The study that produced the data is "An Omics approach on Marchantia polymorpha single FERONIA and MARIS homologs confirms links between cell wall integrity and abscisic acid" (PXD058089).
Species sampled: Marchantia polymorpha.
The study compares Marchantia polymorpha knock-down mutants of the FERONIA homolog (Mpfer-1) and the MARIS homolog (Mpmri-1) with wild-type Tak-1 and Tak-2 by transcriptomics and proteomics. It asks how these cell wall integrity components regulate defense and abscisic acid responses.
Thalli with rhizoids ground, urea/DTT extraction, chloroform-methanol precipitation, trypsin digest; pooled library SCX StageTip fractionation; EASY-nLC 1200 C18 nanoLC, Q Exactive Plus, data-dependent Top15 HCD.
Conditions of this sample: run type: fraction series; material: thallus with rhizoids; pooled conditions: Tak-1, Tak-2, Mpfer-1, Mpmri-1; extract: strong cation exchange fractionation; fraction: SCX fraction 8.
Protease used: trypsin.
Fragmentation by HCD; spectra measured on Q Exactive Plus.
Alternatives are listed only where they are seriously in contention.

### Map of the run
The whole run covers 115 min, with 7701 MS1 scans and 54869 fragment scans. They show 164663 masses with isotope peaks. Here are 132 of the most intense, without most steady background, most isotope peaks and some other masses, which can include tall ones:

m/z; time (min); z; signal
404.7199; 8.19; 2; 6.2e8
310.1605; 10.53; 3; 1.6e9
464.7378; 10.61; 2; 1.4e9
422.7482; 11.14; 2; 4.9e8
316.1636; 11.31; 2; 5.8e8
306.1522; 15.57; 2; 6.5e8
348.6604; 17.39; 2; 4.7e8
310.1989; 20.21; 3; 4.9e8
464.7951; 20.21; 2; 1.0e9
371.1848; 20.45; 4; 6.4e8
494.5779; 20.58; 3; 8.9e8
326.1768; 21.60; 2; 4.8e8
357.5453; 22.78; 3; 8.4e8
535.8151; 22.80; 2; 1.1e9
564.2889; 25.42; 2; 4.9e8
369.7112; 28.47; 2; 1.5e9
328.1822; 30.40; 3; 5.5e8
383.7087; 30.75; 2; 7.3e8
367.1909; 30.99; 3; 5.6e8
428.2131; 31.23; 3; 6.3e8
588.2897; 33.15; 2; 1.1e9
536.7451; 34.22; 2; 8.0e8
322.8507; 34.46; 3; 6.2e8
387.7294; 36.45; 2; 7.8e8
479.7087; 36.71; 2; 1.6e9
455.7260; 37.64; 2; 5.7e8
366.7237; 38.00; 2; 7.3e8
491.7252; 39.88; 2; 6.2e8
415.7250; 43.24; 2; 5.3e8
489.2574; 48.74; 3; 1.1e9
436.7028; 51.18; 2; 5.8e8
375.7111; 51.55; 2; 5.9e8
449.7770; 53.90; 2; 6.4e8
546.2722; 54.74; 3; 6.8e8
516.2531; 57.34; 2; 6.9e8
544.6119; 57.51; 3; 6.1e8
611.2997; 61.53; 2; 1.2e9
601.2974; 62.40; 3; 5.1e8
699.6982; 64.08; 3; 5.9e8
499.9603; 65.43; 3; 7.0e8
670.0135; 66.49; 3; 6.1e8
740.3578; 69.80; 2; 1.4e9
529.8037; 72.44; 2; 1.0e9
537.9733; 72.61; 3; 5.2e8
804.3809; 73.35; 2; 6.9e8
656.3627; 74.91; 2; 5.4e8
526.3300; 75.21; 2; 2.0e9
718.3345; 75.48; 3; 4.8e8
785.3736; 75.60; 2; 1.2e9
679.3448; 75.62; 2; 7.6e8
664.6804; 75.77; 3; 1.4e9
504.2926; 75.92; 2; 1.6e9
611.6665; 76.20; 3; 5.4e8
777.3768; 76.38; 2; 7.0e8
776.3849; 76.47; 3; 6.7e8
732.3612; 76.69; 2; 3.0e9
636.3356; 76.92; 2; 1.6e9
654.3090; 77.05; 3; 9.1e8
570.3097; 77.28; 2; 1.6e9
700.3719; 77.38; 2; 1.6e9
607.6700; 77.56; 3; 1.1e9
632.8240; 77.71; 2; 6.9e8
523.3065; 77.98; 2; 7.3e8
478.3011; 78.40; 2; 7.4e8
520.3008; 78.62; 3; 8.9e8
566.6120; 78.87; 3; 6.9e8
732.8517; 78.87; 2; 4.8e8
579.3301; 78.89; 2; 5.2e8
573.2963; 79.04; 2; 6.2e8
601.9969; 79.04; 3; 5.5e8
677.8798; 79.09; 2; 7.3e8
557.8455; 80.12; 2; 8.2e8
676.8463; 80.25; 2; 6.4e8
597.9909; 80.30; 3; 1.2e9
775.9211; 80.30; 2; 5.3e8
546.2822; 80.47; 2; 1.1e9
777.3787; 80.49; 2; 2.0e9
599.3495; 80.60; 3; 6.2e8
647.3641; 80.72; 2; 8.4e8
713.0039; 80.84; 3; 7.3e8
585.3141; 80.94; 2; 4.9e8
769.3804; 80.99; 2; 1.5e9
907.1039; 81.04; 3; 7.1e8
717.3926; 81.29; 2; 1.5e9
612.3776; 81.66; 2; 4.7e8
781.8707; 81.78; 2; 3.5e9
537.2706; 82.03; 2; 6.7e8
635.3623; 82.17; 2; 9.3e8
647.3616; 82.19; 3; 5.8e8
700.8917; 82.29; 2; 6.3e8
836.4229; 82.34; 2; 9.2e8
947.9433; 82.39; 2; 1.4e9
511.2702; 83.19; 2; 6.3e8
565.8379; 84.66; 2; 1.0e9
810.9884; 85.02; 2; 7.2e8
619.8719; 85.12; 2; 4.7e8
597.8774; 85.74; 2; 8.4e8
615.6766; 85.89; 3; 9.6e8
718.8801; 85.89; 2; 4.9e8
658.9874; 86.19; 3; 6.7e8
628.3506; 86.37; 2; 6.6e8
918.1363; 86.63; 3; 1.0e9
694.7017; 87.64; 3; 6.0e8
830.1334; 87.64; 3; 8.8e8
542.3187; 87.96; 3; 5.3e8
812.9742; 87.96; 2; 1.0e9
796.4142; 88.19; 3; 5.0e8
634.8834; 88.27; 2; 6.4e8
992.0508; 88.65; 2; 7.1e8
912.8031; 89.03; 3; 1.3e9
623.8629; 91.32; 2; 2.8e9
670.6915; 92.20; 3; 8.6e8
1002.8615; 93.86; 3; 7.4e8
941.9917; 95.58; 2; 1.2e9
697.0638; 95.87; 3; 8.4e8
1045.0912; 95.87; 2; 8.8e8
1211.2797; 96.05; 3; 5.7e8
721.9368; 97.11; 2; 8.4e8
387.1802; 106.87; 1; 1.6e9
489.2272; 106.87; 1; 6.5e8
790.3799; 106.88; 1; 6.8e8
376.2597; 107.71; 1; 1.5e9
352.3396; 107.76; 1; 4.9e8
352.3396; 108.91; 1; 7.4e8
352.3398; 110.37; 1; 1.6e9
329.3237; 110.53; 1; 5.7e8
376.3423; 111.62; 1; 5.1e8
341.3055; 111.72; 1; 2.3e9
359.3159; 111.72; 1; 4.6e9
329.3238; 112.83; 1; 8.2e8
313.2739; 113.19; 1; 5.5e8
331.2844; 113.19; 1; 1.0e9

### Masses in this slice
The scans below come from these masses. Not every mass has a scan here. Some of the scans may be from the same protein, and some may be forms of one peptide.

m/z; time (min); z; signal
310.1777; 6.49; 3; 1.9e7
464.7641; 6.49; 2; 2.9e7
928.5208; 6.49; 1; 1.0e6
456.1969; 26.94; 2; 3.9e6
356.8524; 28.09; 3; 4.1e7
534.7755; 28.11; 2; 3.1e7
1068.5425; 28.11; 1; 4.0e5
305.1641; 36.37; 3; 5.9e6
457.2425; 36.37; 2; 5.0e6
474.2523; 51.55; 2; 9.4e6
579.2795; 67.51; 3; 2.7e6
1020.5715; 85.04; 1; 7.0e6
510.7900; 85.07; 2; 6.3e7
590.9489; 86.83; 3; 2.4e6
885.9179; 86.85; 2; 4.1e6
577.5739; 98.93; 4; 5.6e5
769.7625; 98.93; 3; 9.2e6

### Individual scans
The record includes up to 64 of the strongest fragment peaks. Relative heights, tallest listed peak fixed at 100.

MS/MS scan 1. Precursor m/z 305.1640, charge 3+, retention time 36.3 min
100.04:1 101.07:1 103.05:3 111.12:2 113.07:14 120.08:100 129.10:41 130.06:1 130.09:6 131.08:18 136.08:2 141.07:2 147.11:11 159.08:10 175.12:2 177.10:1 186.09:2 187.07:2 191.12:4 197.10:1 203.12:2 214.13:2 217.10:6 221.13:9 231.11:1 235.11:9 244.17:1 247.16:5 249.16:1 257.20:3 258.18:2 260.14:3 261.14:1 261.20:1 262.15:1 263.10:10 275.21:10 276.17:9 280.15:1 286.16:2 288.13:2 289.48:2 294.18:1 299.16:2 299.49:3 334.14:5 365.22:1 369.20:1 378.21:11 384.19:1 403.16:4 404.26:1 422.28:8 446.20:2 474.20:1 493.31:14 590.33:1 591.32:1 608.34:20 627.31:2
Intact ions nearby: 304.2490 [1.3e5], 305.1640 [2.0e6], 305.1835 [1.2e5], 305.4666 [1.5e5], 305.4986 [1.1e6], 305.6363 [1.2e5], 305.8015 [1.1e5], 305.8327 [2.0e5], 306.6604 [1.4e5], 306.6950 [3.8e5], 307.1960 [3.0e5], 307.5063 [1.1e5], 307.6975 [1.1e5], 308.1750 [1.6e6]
Fragment ions: 147.11 (y1+); 275.21 (y2+); 422.28 (y3+); 493.31 (y4+); 247.16 (y4++); 608.34 (y5+); 378.21 (y6++); 286.16 (y7+++); 159.08 (b2+); 384.19 (b7++); 129.10 (y1-H2O+); 130.09 (y1-NH3+); 257.20 (y2-H2O+); 258.18 (y2-NH3+); 404.26 (y3-H2O+); 590.33 (y5-H2O+); 591.32 (y5-NH3+); 369.20 (y6-H2O++); 141.07 (b2-H2O+); 288.13 (b3-H2O+); 403.16 (b4-H2O+); 474.20 (b5-H2O+); 131.08 (a2+); 299.16 (precursor-H2O+++); 187.07 (int. DA); 235.11 (int. FD-CO); 263.10 (int. FD); 276.17 (int. FK); 334.14 (int. FDA); 120.08 (imm(F))
Ranking: {"GTFDAFKK": "very strong, 99%"}
Source protein: Mitochondrial carnitine/acylcarnitine carrier-like protein (Mp_7g16920, A0AAF6C0K1)

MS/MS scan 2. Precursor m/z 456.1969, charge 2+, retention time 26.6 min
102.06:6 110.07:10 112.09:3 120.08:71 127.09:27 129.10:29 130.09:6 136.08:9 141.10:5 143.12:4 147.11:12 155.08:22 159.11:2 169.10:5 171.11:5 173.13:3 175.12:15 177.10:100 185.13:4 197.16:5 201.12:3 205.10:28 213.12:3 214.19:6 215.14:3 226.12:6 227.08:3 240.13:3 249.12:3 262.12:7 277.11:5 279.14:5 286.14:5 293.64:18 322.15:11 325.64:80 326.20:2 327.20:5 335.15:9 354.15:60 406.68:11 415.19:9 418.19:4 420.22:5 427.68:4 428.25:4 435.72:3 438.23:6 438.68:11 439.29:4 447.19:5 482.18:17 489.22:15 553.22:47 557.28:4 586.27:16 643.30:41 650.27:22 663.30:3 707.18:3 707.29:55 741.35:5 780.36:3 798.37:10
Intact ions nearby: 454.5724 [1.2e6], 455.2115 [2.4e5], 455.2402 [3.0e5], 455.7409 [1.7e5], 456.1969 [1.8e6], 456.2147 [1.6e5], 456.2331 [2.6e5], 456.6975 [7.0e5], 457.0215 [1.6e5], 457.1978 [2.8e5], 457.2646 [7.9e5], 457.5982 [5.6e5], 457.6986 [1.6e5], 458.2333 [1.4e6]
Fragment ions: 175.12 (y1+); 335.15 (y2+); 482.18 (y3+); 553.22 (y4+); 277.11 (y4++); 650.27 (y5+); 325.64 (y5++); 707.29 (y6+); 354.15 (y6++); 427.68 (y7++); 205.10 (b2+); 262.12 (b3+); 418.19 (y3-CH4SO+); 489.22 (y4-CH4SO+); 586.27 (y5-CH4SO+); 293.64 (y5-CH4SO++); 643.30 (y6-CH4SO+); 322.15 (y6-CH4SO++); 177.10 (a2+); 447.19 (precursor-H2O++); 127.09 (int. GP-CO); 141.10 (int. PA-CO); 155.08 (int. GP); 169.10 (int. PA); 226.12 (int. GPA); 112.09 (imm(R-NH3)); 120.08 (imm(F))
Ranking: {"GFGPAM(ox)C(cam)R": "very strong, 99%"}
Source protein: Mitochondrial carnitine/acylcarnitine carrier-like protein (Mp_7g16920, A0AAF6C0K1)

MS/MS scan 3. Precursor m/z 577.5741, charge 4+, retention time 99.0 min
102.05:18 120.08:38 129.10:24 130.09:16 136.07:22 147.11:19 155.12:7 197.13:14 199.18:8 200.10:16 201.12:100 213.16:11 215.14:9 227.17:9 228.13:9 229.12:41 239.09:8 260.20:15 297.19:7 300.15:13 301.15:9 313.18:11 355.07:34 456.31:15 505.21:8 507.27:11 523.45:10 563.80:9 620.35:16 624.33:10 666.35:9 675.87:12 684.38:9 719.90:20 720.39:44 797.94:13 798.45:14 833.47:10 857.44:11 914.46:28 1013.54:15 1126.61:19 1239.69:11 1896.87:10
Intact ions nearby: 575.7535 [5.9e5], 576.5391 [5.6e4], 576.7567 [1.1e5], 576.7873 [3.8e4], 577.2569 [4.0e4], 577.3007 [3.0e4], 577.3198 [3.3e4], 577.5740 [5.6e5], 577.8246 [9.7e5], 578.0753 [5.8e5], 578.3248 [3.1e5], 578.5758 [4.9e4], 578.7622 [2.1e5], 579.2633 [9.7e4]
Fragment ions: 147.11 (y1+); 260.20 (y2+); 720.39 (y6+); 857.44 (y7+); 914.46 (y8+); 1013.54 (y9+); 507.27 (y9++); 1126.61 (y10+); 563.80 (y10++); 1239.69 (y11+); 620.35 (y11++); 684.38 (y12++); 719.90 (y13++); 797.94 (y15++); 833.47 (y16++); 229.12 (b2+); 300.15 (b3+); 129.10 (y1-H2O+); 130.09 (y1-NH3+); 675.87 (y12-NH3++); 624.33 (b7-H2O+); 201.12 (a2+); 197.13 (int. TL-H2O); 199.18 (int. LL-CO); 200.10 (int. AQ); 213.16 (int. LV); 215.14 (int. TL); 227.17 (int. LL); 228.13 (int. AGV); 313.18 (int. AQL); 120.08 (imm(F))
Ranking: {"DLAAGTLAGVAQLLVGHPFDTIK": "very strong, 99%"}
Source protein: Mitochondrial carnitine/acylcarnitine carrier-like protein (Mp_7g16920, A0AAF6C0K1)

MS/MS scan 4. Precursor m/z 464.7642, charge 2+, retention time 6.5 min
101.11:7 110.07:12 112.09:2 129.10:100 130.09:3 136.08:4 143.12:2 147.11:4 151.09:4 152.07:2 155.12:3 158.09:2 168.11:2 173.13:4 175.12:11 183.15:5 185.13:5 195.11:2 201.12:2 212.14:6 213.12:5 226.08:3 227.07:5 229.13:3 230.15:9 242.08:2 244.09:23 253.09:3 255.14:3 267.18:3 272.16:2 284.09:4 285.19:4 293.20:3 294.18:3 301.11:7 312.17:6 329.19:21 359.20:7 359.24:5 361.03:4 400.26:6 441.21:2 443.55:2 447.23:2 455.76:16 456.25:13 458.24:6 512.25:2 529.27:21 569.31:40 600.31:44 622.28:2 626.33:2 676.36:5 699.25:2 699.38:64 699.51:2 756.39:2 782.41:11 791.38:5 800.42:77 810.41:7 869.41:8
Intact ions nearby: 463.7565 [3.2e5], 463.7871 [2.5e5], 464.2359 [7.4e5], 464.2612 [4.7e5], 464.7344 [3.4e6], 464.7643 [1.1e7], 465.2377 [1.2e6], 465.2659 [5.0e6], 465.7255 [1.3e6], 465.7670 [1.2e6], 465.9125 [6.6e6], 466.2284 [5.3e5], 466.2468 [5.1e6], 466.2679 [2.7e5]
Fragment ions: 175.12 (y1+); 329.19 (y3+); 458.24 (y4+); 529.27 (y5+); 600.31 (y6+); 699.38 (y7+); 800.42 (y8+); 230.15 (b2+); 400.26 (b4+); 158.09 (y1-NH3+); 255.14 (y2-NH3+); 312.17 (y3-NH3+); 441.21 (y4-NH3+); 512.25 (y5-NH3+); 782.41 (y8-H2O+); 212.14 (b2-H2O+); 213.12 (b2-NH3+); 101.11 (a1+); 455.76 (precursor-H2O++); 456.25 (precursor-NH3++); 173.13 (int. TV-CO); 201.12 (int. TV); 112.09 (imm(R-NH3))
Ranking: {"KTVAAEGPR": "very strong, 99%"}
Source protein: Mitochondrial carnitine/acylcarnitine carrier-like protein (Mp_7g16920, A0AAF6C0K1)

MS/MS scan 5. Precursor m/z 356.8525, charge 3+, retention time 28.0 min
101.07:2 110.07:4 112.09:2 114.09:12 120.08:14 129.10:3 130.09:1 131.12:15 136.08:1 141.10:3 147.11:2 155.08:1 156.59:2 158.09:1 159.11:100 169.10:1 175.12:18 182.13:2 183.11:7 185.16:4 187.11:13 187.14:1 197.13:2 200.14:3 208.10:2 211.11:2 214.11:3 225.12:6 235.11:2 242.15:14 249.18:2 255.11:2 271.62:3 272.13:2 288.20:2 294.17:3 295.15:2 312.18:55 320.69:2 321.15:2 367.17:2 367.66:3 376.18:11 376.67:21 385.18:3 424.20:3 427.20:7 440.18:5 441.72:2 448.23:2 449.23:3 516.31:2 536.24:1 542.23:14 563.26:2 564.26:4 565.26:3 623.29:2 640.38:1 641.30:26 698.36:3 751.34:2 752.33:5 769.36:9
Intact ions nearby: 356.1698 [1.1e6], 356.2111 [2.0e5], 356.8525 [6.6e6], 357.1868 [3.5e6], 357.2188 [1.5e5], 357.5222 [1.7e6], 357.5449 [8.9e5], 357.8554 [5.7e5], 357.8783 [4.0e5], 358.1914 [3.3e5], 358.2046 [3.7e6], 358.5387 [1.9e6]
Fragment ions: 175.12 (y1+); 312.18 (y2+); 156.59 (y2++); 427.20 (y3+); 214.11 (y3++); 542.23 (y4+); 271.62 (y4++); 641.30 (y5+); 321.15 (y5++); 769.36 (y6+); 385.18 (y6++); 441.72 (y7++); 187.11 (b2+); 158.09 (y1-NH3+); 294.17 (y2-H2O+); 295.15 (y2-NH3+); 623.29 (y5-H2O+); 751.34 (y6-H2O+); 752.33 (y6-NH3+); 376.18 (y6-H2O++); 376.67 (y6-NH3++); 169.10 (b2-H2O+); 159.11 (a2+); 242.15 (int. IQ); 101.07 (imm(Q)); 110.07 (imm(H)); 112.09 (imm(R-NH3))
Ranking: {"SVIQVDDHR": "very strong, 99%"}
Source protein: Mitochondrial carnitine/acylcarnitine carrier-like protein (Mp_7g16920, A0AAF6C0K1)

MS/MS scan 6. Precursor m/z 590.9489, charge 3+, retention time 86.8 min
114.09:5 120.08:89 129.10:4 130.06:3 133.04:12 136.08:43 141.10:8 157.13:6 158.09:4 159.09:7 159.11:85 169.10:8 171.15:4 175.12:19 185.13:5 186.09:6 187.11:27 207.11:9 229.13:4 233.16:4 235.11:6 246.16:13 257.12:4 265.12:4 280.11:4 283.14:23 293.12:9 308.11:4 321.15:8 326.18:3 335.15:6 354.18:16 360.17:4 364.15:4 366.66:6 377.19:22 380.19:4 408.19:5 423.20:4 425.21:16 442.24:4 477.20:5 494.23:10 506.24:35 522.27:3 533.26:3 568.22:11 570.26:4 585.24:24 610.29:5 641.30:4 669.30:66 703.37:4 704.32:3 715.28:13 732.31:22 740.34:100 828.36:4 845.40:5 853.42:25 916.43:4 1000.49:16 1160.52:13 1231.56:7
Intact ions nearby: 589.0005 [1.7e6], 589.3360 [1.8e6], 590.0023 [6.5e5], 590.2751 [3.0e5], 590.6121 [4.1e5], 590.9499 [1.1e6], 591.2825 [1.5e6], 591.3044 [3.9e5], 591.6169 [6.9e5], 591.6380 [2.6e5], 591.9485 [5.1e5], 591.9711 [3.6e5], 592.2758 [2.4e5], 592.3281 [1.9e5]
Fragment ions: 175.12 (y1+); 246.16 (y2+); 377.19 (y3+); 506.24 (y4+); 669.30 (y5+); 335.15 (y5++); 740.34 (y6+); 853.42 (y7+); 1000.49 (y8+); 1160.52 (y9+); 1231.56 (y10+); 187.11 (b2+); 158.09 (y1-NH3+); 229.13 (y2-NH3+); 360.17 (y3-NH3+); 169.10 (b2-H2O+); 522.27 (b6-H2O+); 159.11 (a2+); 157.13 (int. LA-CO); 185.13 (int. LA); 186.09 (int. AN); 207.11 (int. AY-CO); 235.11 (int. AY); 257.12 (int. ANA); 280.11 (int. C(cam)F-CO); 283.14 (int. PAN); 308.11 (int. C(cam)F); 354.18 (int. PANA); 364.15 (int. AYE); 425.21 (int. PANAA); 585.24 (int. PANAAC(cam)); 120.08 (imm(F)); 133.04 (imm(C(cam))); 136.08 (imm(Y))
Ranking: {"SVPANAAC(cam)FLAYEMAR": "very strong, 99%"}
Source protein: Mitochondrial carnitine/acylcarnitine carrier-like protein (Mp_7g16920, A0AAF6C0K1)

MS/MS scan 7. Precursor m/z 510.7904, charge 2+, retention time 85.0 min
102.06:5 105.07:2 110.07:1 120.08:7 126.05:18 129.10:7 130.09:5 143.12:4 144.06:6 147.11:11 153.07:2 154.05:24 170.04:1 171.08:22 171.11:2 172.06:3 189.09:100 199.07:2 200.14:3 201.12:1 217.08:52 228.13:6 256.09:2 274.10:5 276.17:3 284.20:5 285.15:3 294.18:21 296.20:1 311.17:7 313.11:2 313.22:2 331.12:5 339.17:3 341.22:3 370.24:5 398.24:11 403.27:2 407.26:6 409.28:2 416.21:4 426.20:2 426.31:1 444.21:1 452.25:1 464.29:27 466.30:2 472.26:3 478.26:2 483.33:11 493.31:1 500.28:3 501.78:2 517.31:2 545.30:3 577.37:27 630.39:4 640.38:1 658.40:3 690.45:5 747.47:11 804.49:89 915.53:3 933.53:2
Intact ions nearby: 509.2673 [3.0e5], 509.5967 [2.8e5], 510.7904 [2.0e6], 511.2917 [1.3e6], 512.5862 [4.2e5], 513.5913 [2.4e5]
Fragment ions: 147.11 (y1+); 294.18 (y2+); 407.26 (y3+); 464.29 (y4+); 577.37 (y5+); 690.45 (y6+); 747.47 (y7+); 804.49 (y8+); 933.53 (y9+); 217.08 (b2+); 274.10 (b3+); 331.12 (b4+); 444.21 (b5+); 129.10 (y1-H2O+); 130.09 (y1-NH3+); 276.17 (y2-H2O+); 915.53 (y9-H2O+); 199.07 (b2-H2O+); 256.09 (b3-H2O+); 313.11 (b4-H2O+); 426.20 (b5-H2O+); 189.09 (a2+); 416.21 (a5+); 501.78 (precursor-H2O++); 143.12 (int. GI-CO); 171.11 (int. GI); 228.13 (int. GGI); 284.20 (int. GIL); 341.22 (int. GGIL); 102.06 (imm(E)); 120.08 (imm(F))
Ranking: {"SEGGILGLFK": "very strong, 99%"}
Source protein: Mitochondrial carnitine/acylcarnitine carrier-like protein (Mp_7g16920, A0AAF6C0K1)

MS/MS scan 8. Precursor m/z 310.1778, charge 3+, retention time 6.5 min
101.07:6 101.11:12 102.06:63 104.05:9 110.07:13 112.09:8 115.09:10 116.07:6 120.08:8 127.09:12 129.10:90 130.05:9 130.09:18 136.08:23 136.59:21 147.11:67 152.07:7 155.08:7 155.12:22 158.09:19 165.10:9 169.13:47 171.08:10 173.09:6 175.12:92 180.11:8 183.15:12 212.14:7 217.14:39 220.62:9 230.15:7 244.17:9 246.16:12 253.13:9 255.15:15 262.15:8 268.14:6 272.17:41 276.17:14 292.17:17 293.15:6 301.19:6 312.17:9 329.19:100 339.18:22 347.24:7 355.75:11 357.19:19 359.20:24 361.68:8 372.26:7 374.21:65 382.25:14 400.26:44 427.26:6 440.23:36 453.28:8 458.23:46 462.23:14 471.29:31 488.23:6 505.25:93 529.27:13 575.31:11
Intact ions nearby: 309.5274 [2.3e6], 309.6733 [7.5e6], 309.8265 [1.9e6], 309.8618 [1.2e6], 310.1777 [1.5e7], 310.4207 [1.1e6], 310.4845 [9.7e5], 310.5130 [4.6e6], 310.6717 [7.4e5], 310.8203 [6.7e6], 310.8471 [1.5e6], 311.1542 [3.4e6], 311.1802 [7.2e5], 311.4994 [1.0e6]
Same neutral mass as scan 4, at another charge and at about the same time. The peaks in common include scan 4's b2+, b4+, y1+, y3+, y4+ and y5+.
Fragment ions: 175.12 (y1+); 272.17 (y2+); 136.59 (y2++); 329.19 (y3+); 165.10 (y3++); 458.23 (y4+); 529.27 (y5+); 230.15 (b2+); 400.26 (b4+); 471.29 (b5+); 158.09 (y1-NH3+); 255.15 (y2-NH3+); 312.17 (y3-NH3+); 440.23 (y4-H2O+); 220.62 (y4-H2O++); 212.14 (b2-H2O+); 382.25 (b4-H2O+); 453.28 (b5-H2O+); 101.11 (a1+); 372.26 (a4+); 102.06 (imm(E)); 112.09 (imm(R-NH3))
Ranking: {"KTVAAEGPR": "very strong, 99%"}
Source protein: Mitochondrial carnitine/acylcarnitine carrier-like protein (Mp_7g16920, A0AAF6C0K1)

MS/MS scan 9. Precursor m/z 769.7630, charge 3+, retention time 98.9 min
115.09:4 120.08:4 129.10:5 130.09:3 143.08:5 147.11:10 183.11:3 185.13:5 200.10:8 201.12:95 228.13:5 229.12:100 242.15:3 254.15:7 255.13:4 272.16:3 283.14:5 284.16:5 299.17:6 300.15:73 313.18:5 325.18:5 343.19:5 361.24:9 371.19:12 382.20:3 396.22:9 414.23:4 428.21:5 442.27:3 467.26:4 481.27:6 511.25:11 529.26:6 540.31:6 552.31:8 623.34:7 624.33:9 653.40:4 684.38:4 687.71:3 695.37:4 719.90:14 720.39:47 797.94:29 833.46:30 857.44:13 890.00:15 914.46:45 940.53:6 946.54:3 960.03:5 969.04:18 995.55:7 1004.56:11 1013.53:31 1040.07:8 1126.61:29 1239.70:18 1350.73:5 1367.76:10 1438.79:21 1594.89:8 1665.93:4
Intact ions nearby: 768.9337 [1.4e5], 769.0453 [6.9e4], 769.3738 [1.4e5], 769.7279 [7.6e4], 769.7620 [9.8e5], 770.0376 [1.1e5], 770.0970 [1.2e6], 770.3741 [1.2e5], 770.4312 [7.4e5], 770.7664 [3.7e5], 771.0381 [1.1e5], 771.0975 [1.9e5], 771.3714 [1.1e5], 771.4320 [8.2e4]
Same neutral mass as scan 3, in a different charge state and at about the same time. The peaks in common include scan 3's y8+, y9+, y10+, y11+, y12++, y13++, y15++ and y16++.
Fragment ions: 147.11 (y1+); 361.24 (y3+); 720.39 (y6+); 857.44 (y7+); 914.46 (y8+); 1013.53 (y9+); 1126.61 (y10+); 1239.70 (y11+); 1367.76 (y12+); 684.38 (y12++); 1438.79 (y13+); 719.90 (y13++); 1594.89 (y15+); 797.94 (y15++); 1665.93 (y16+); 833.46 (y16++); 890.00 (y17++); 940.53 (y18++); 969.04 (y19++); 1004.56 (y20++); 1040.07 (y21++); 229.12 (b2+); 300.15 (b3+); 371.19 (b4+); 428.21 (b5+); 529.26 (b6+); 129.10 (y1-H2O+); 130.09 (y1-NH3+); 1350.73 (y12-NH3+); 960.03 (y19-H2O++); 995.55 (y20-H2O++); 511.25 (b6-H2O+); 624.33 (b7-H2O+); 695.37 (b8-H2O+); 201.12 (a2+); 272.16 (a3+); 343.19 (a4+); 115.09 (int. AA-CO); 143.08 (int. AA); 185.13 (int. LA); 200.10 (int. AQ); 228.13 (int. AGV); 242.15 (int. QL); 299.17 (int. VAQ); 313.18 (int. AQL); 120.08 (imm(F))
Ranking: {"DLAAGTLAGVAQLLVGHPFDTIK": "very strong, 99%"}
Source protein: Mitochondrial carnitine/acylcarnitine carrier-like protein (Mp_7g16920, A0AAF6C0K1)

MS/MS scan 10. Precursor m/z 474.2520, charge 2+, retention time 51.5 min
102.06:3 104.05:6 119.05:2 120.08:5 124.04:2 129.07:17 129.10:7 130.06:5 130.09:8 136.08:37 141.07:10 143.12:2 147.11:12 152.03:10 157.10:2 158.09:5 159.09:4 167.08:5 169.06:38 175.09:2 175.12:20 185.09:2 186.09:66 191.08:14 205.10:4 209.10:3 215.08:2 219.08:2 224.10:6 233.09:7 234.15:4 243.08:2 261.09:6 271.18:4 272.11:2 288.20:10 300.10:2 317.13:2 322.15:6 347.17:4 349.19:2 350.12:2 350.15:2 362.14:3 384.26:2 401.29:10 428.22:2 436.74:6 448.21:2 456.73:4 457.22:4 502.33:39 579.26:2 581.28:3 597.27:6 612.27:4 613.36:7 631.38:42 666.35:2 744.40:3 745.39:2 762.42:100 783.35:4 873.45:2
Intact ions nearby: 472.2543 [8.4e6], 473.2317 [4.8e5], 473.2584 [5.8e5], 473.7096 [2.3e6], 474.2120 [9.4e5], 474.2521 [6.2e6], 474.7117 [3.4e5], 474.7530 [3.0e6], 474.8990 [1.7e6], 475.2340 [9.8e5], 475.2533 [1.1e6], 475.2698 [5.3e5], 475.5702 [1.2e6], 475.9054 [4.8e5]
Fragment ions: 175.12 (y1+); 288.20 (y2+); 401.29 (y3+); 502.33 (y4+); 631.38 (y5+); 762.42 (y6+); 186.09 (b2+); 317.13 (b3+); 271.18 (y2-NH3+); 384.26 (y3-NH3+); 613.36 (y5-H2O+); 744.40 (y6-H2O+); 745.39 (y6-NH3+); 873.45 (y7-NH3+); 436.74 (y7-H2O++); 169.06 (b2-NH3+); 300.10 (b3-NH3+); 158.09 (a2+); 233.09 (int. ME-CO); 243.08 (int. ME-H2O); 261.09 (int. ME); 362.14 (int. MET); 102.06 (imm(E)); 104.05 (imm(M))
Ranking: {"GQMETLLR": "very strong, 99%"}
Source protein: Mitochondrial carnitine/acylcarnitine carrier-like protein (Mp_7g16920, A0AAF6C0K1)

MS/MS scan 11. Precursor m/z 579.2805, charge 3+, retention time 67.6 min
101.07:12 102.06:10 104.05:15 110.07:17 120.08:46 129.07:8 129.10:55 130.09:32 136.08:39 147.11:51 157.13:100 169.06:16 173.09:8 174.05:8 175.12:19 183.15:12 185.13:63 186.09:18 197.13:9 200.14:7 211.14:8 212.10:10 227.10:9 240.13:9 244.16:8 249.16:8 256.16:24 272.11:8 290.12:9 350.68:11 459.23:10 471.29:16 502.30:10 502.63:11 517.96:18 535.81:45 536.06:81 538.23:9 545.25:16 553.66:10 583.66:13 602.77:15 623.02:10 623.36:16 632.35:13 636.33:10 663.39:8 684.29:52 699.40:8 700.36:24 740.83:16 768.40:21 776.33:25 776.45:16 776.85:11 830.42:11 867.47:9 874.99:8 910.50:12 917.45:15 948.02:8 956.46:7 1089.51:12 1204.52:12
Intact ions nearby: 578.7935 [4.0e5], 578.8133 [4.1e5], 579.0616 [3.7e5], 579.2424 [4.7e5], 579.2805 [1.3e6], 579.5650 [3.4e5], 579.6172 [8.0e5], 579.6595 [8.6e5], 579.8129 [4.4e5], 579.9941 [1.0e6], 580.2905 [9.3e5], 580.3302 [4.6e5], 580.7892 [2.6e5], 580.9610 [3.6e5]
Fragment ions: 147.11 (y1+); 830.42 (y6+); 917.45 (y7+); 459.23 (y7++); 545.25 (y9++); 1204.52 (y10+); 602.77 (y10++); 684.29 (y11++); 740.83 (y12++); 185.13 (b2+); 256.16 (b3+); 129.10 (y1-H2O+); 130.09 (y1-NH3+); 157.13 (a2+); 102.06 (imm(E)); 136.08 (imm(Y))
Ranking: {"ALAIYDGDSPDRWEK": "very strong, 99%"}
Source protein: Uncharacterized protein (AXG93_163s1110, A0A176VCA5)

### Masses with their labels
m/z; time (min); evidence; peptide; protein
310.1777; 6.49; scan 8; KTVAAEGPR; Mitochondrial carnitine/acylcarnitine carrier-like protein (A0AAF6C0K1)
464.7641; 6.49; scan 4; KTVAAEGPR; Mitochondrial carnitine/acylcarnitine carrier-like protein (A0AAF6C0K1)
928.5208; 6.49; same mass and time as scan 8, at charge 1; KTVAAEGPR; Mitochondrial carnitine/acylcarnitine carrier-like protein (A0AAF6C0K1)
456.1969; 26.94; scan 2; GFGPAM(ox)C(cam)R; Mitochondrial carnitine/acylcarnitine carrier-like protein (A0AAF6C0K1)
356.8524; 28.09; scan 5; SVIQVDDHR; Mitochondrial carnitine/acylcarnitine carrier-like protein (A0AAF6C0K1)
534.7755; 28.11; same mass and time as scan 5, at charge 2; SVIQVDDHR; Mitochondrial carnitine/acylcarnitine carrier-like protein (A0AAF6C0K1)
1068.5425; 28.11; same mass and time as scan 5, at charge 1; SVIQVDDHR; Mitochondrial carnitine/acylcarnitine carrier-like protein (A0AAF6C0K1)
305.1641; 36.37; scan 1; GTFDAFKK; Mitochondrial carnitine/acylcarnitine carrier-like protein (A0AAF6C0K1)
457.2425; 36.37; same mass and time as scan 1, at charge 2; GTFDAFKK; Mitochondrial carnitine/acylcarnitine carrier-like protein (A0AAF6C0K1)
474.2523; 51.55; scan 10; GQMETLLR; Mitochondrial carnitine/acylcarnitine carrier-like protein (A0AAF6C0K1)
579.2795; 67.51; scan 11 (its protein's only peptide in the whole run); ALAIYDGDSPDRWEK; Uncharacterized protein (A0A176VCA5) (rests on one peptide)
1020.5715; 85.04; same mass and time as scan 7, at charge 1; SEGGILGLFK; Mitochondrial carnitine/acylcarnitine carrier-like protein (A0AAF6C0K1)
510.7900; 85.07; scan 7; SEGGILGLFK; Mitochondrial carnitine/acylcarnitine carrier-like protein (A0AAF6C0K1)
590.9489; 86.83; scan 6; SVPANAAC(cam)FLAYEMAR; Mitochondrial carnitine/acylcarnitine carrier-like protein (A0AAF6C0K1)
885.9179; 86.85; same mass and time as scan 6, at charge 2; SVPANAAC(cam)FLAYEMAR; Mitochondrial carnitine/acylcarnitine carrier-like protein (A0AAF6C0K1)
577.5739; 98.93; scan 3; DLAAGTLAGVAQLLVGHPFDTIK; Mitochondrial carnitine/acylcarnitine carrier-like protein (A0AAF6C0K1)
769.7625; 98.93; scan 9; DLAAGTLAGVAQLLVGHPFDTIK; Mitochondrial carnitine/acylcarnitine carrier-like protein (A0AAF6C0K1)

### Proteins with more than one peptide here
- Scans 1, 2, 3, 4, 5, 6, 7, 8, 9 and 10: 8 peptides of Mitochondrial carnitine/acylcarnitine carrier-like protein (Mp_7g16920, A0AAF6C0K1). These scans cover residues 7-29, 55-63, 88-95, 183-192, 256-264, 270-277 and 290-313 of its 317 residues.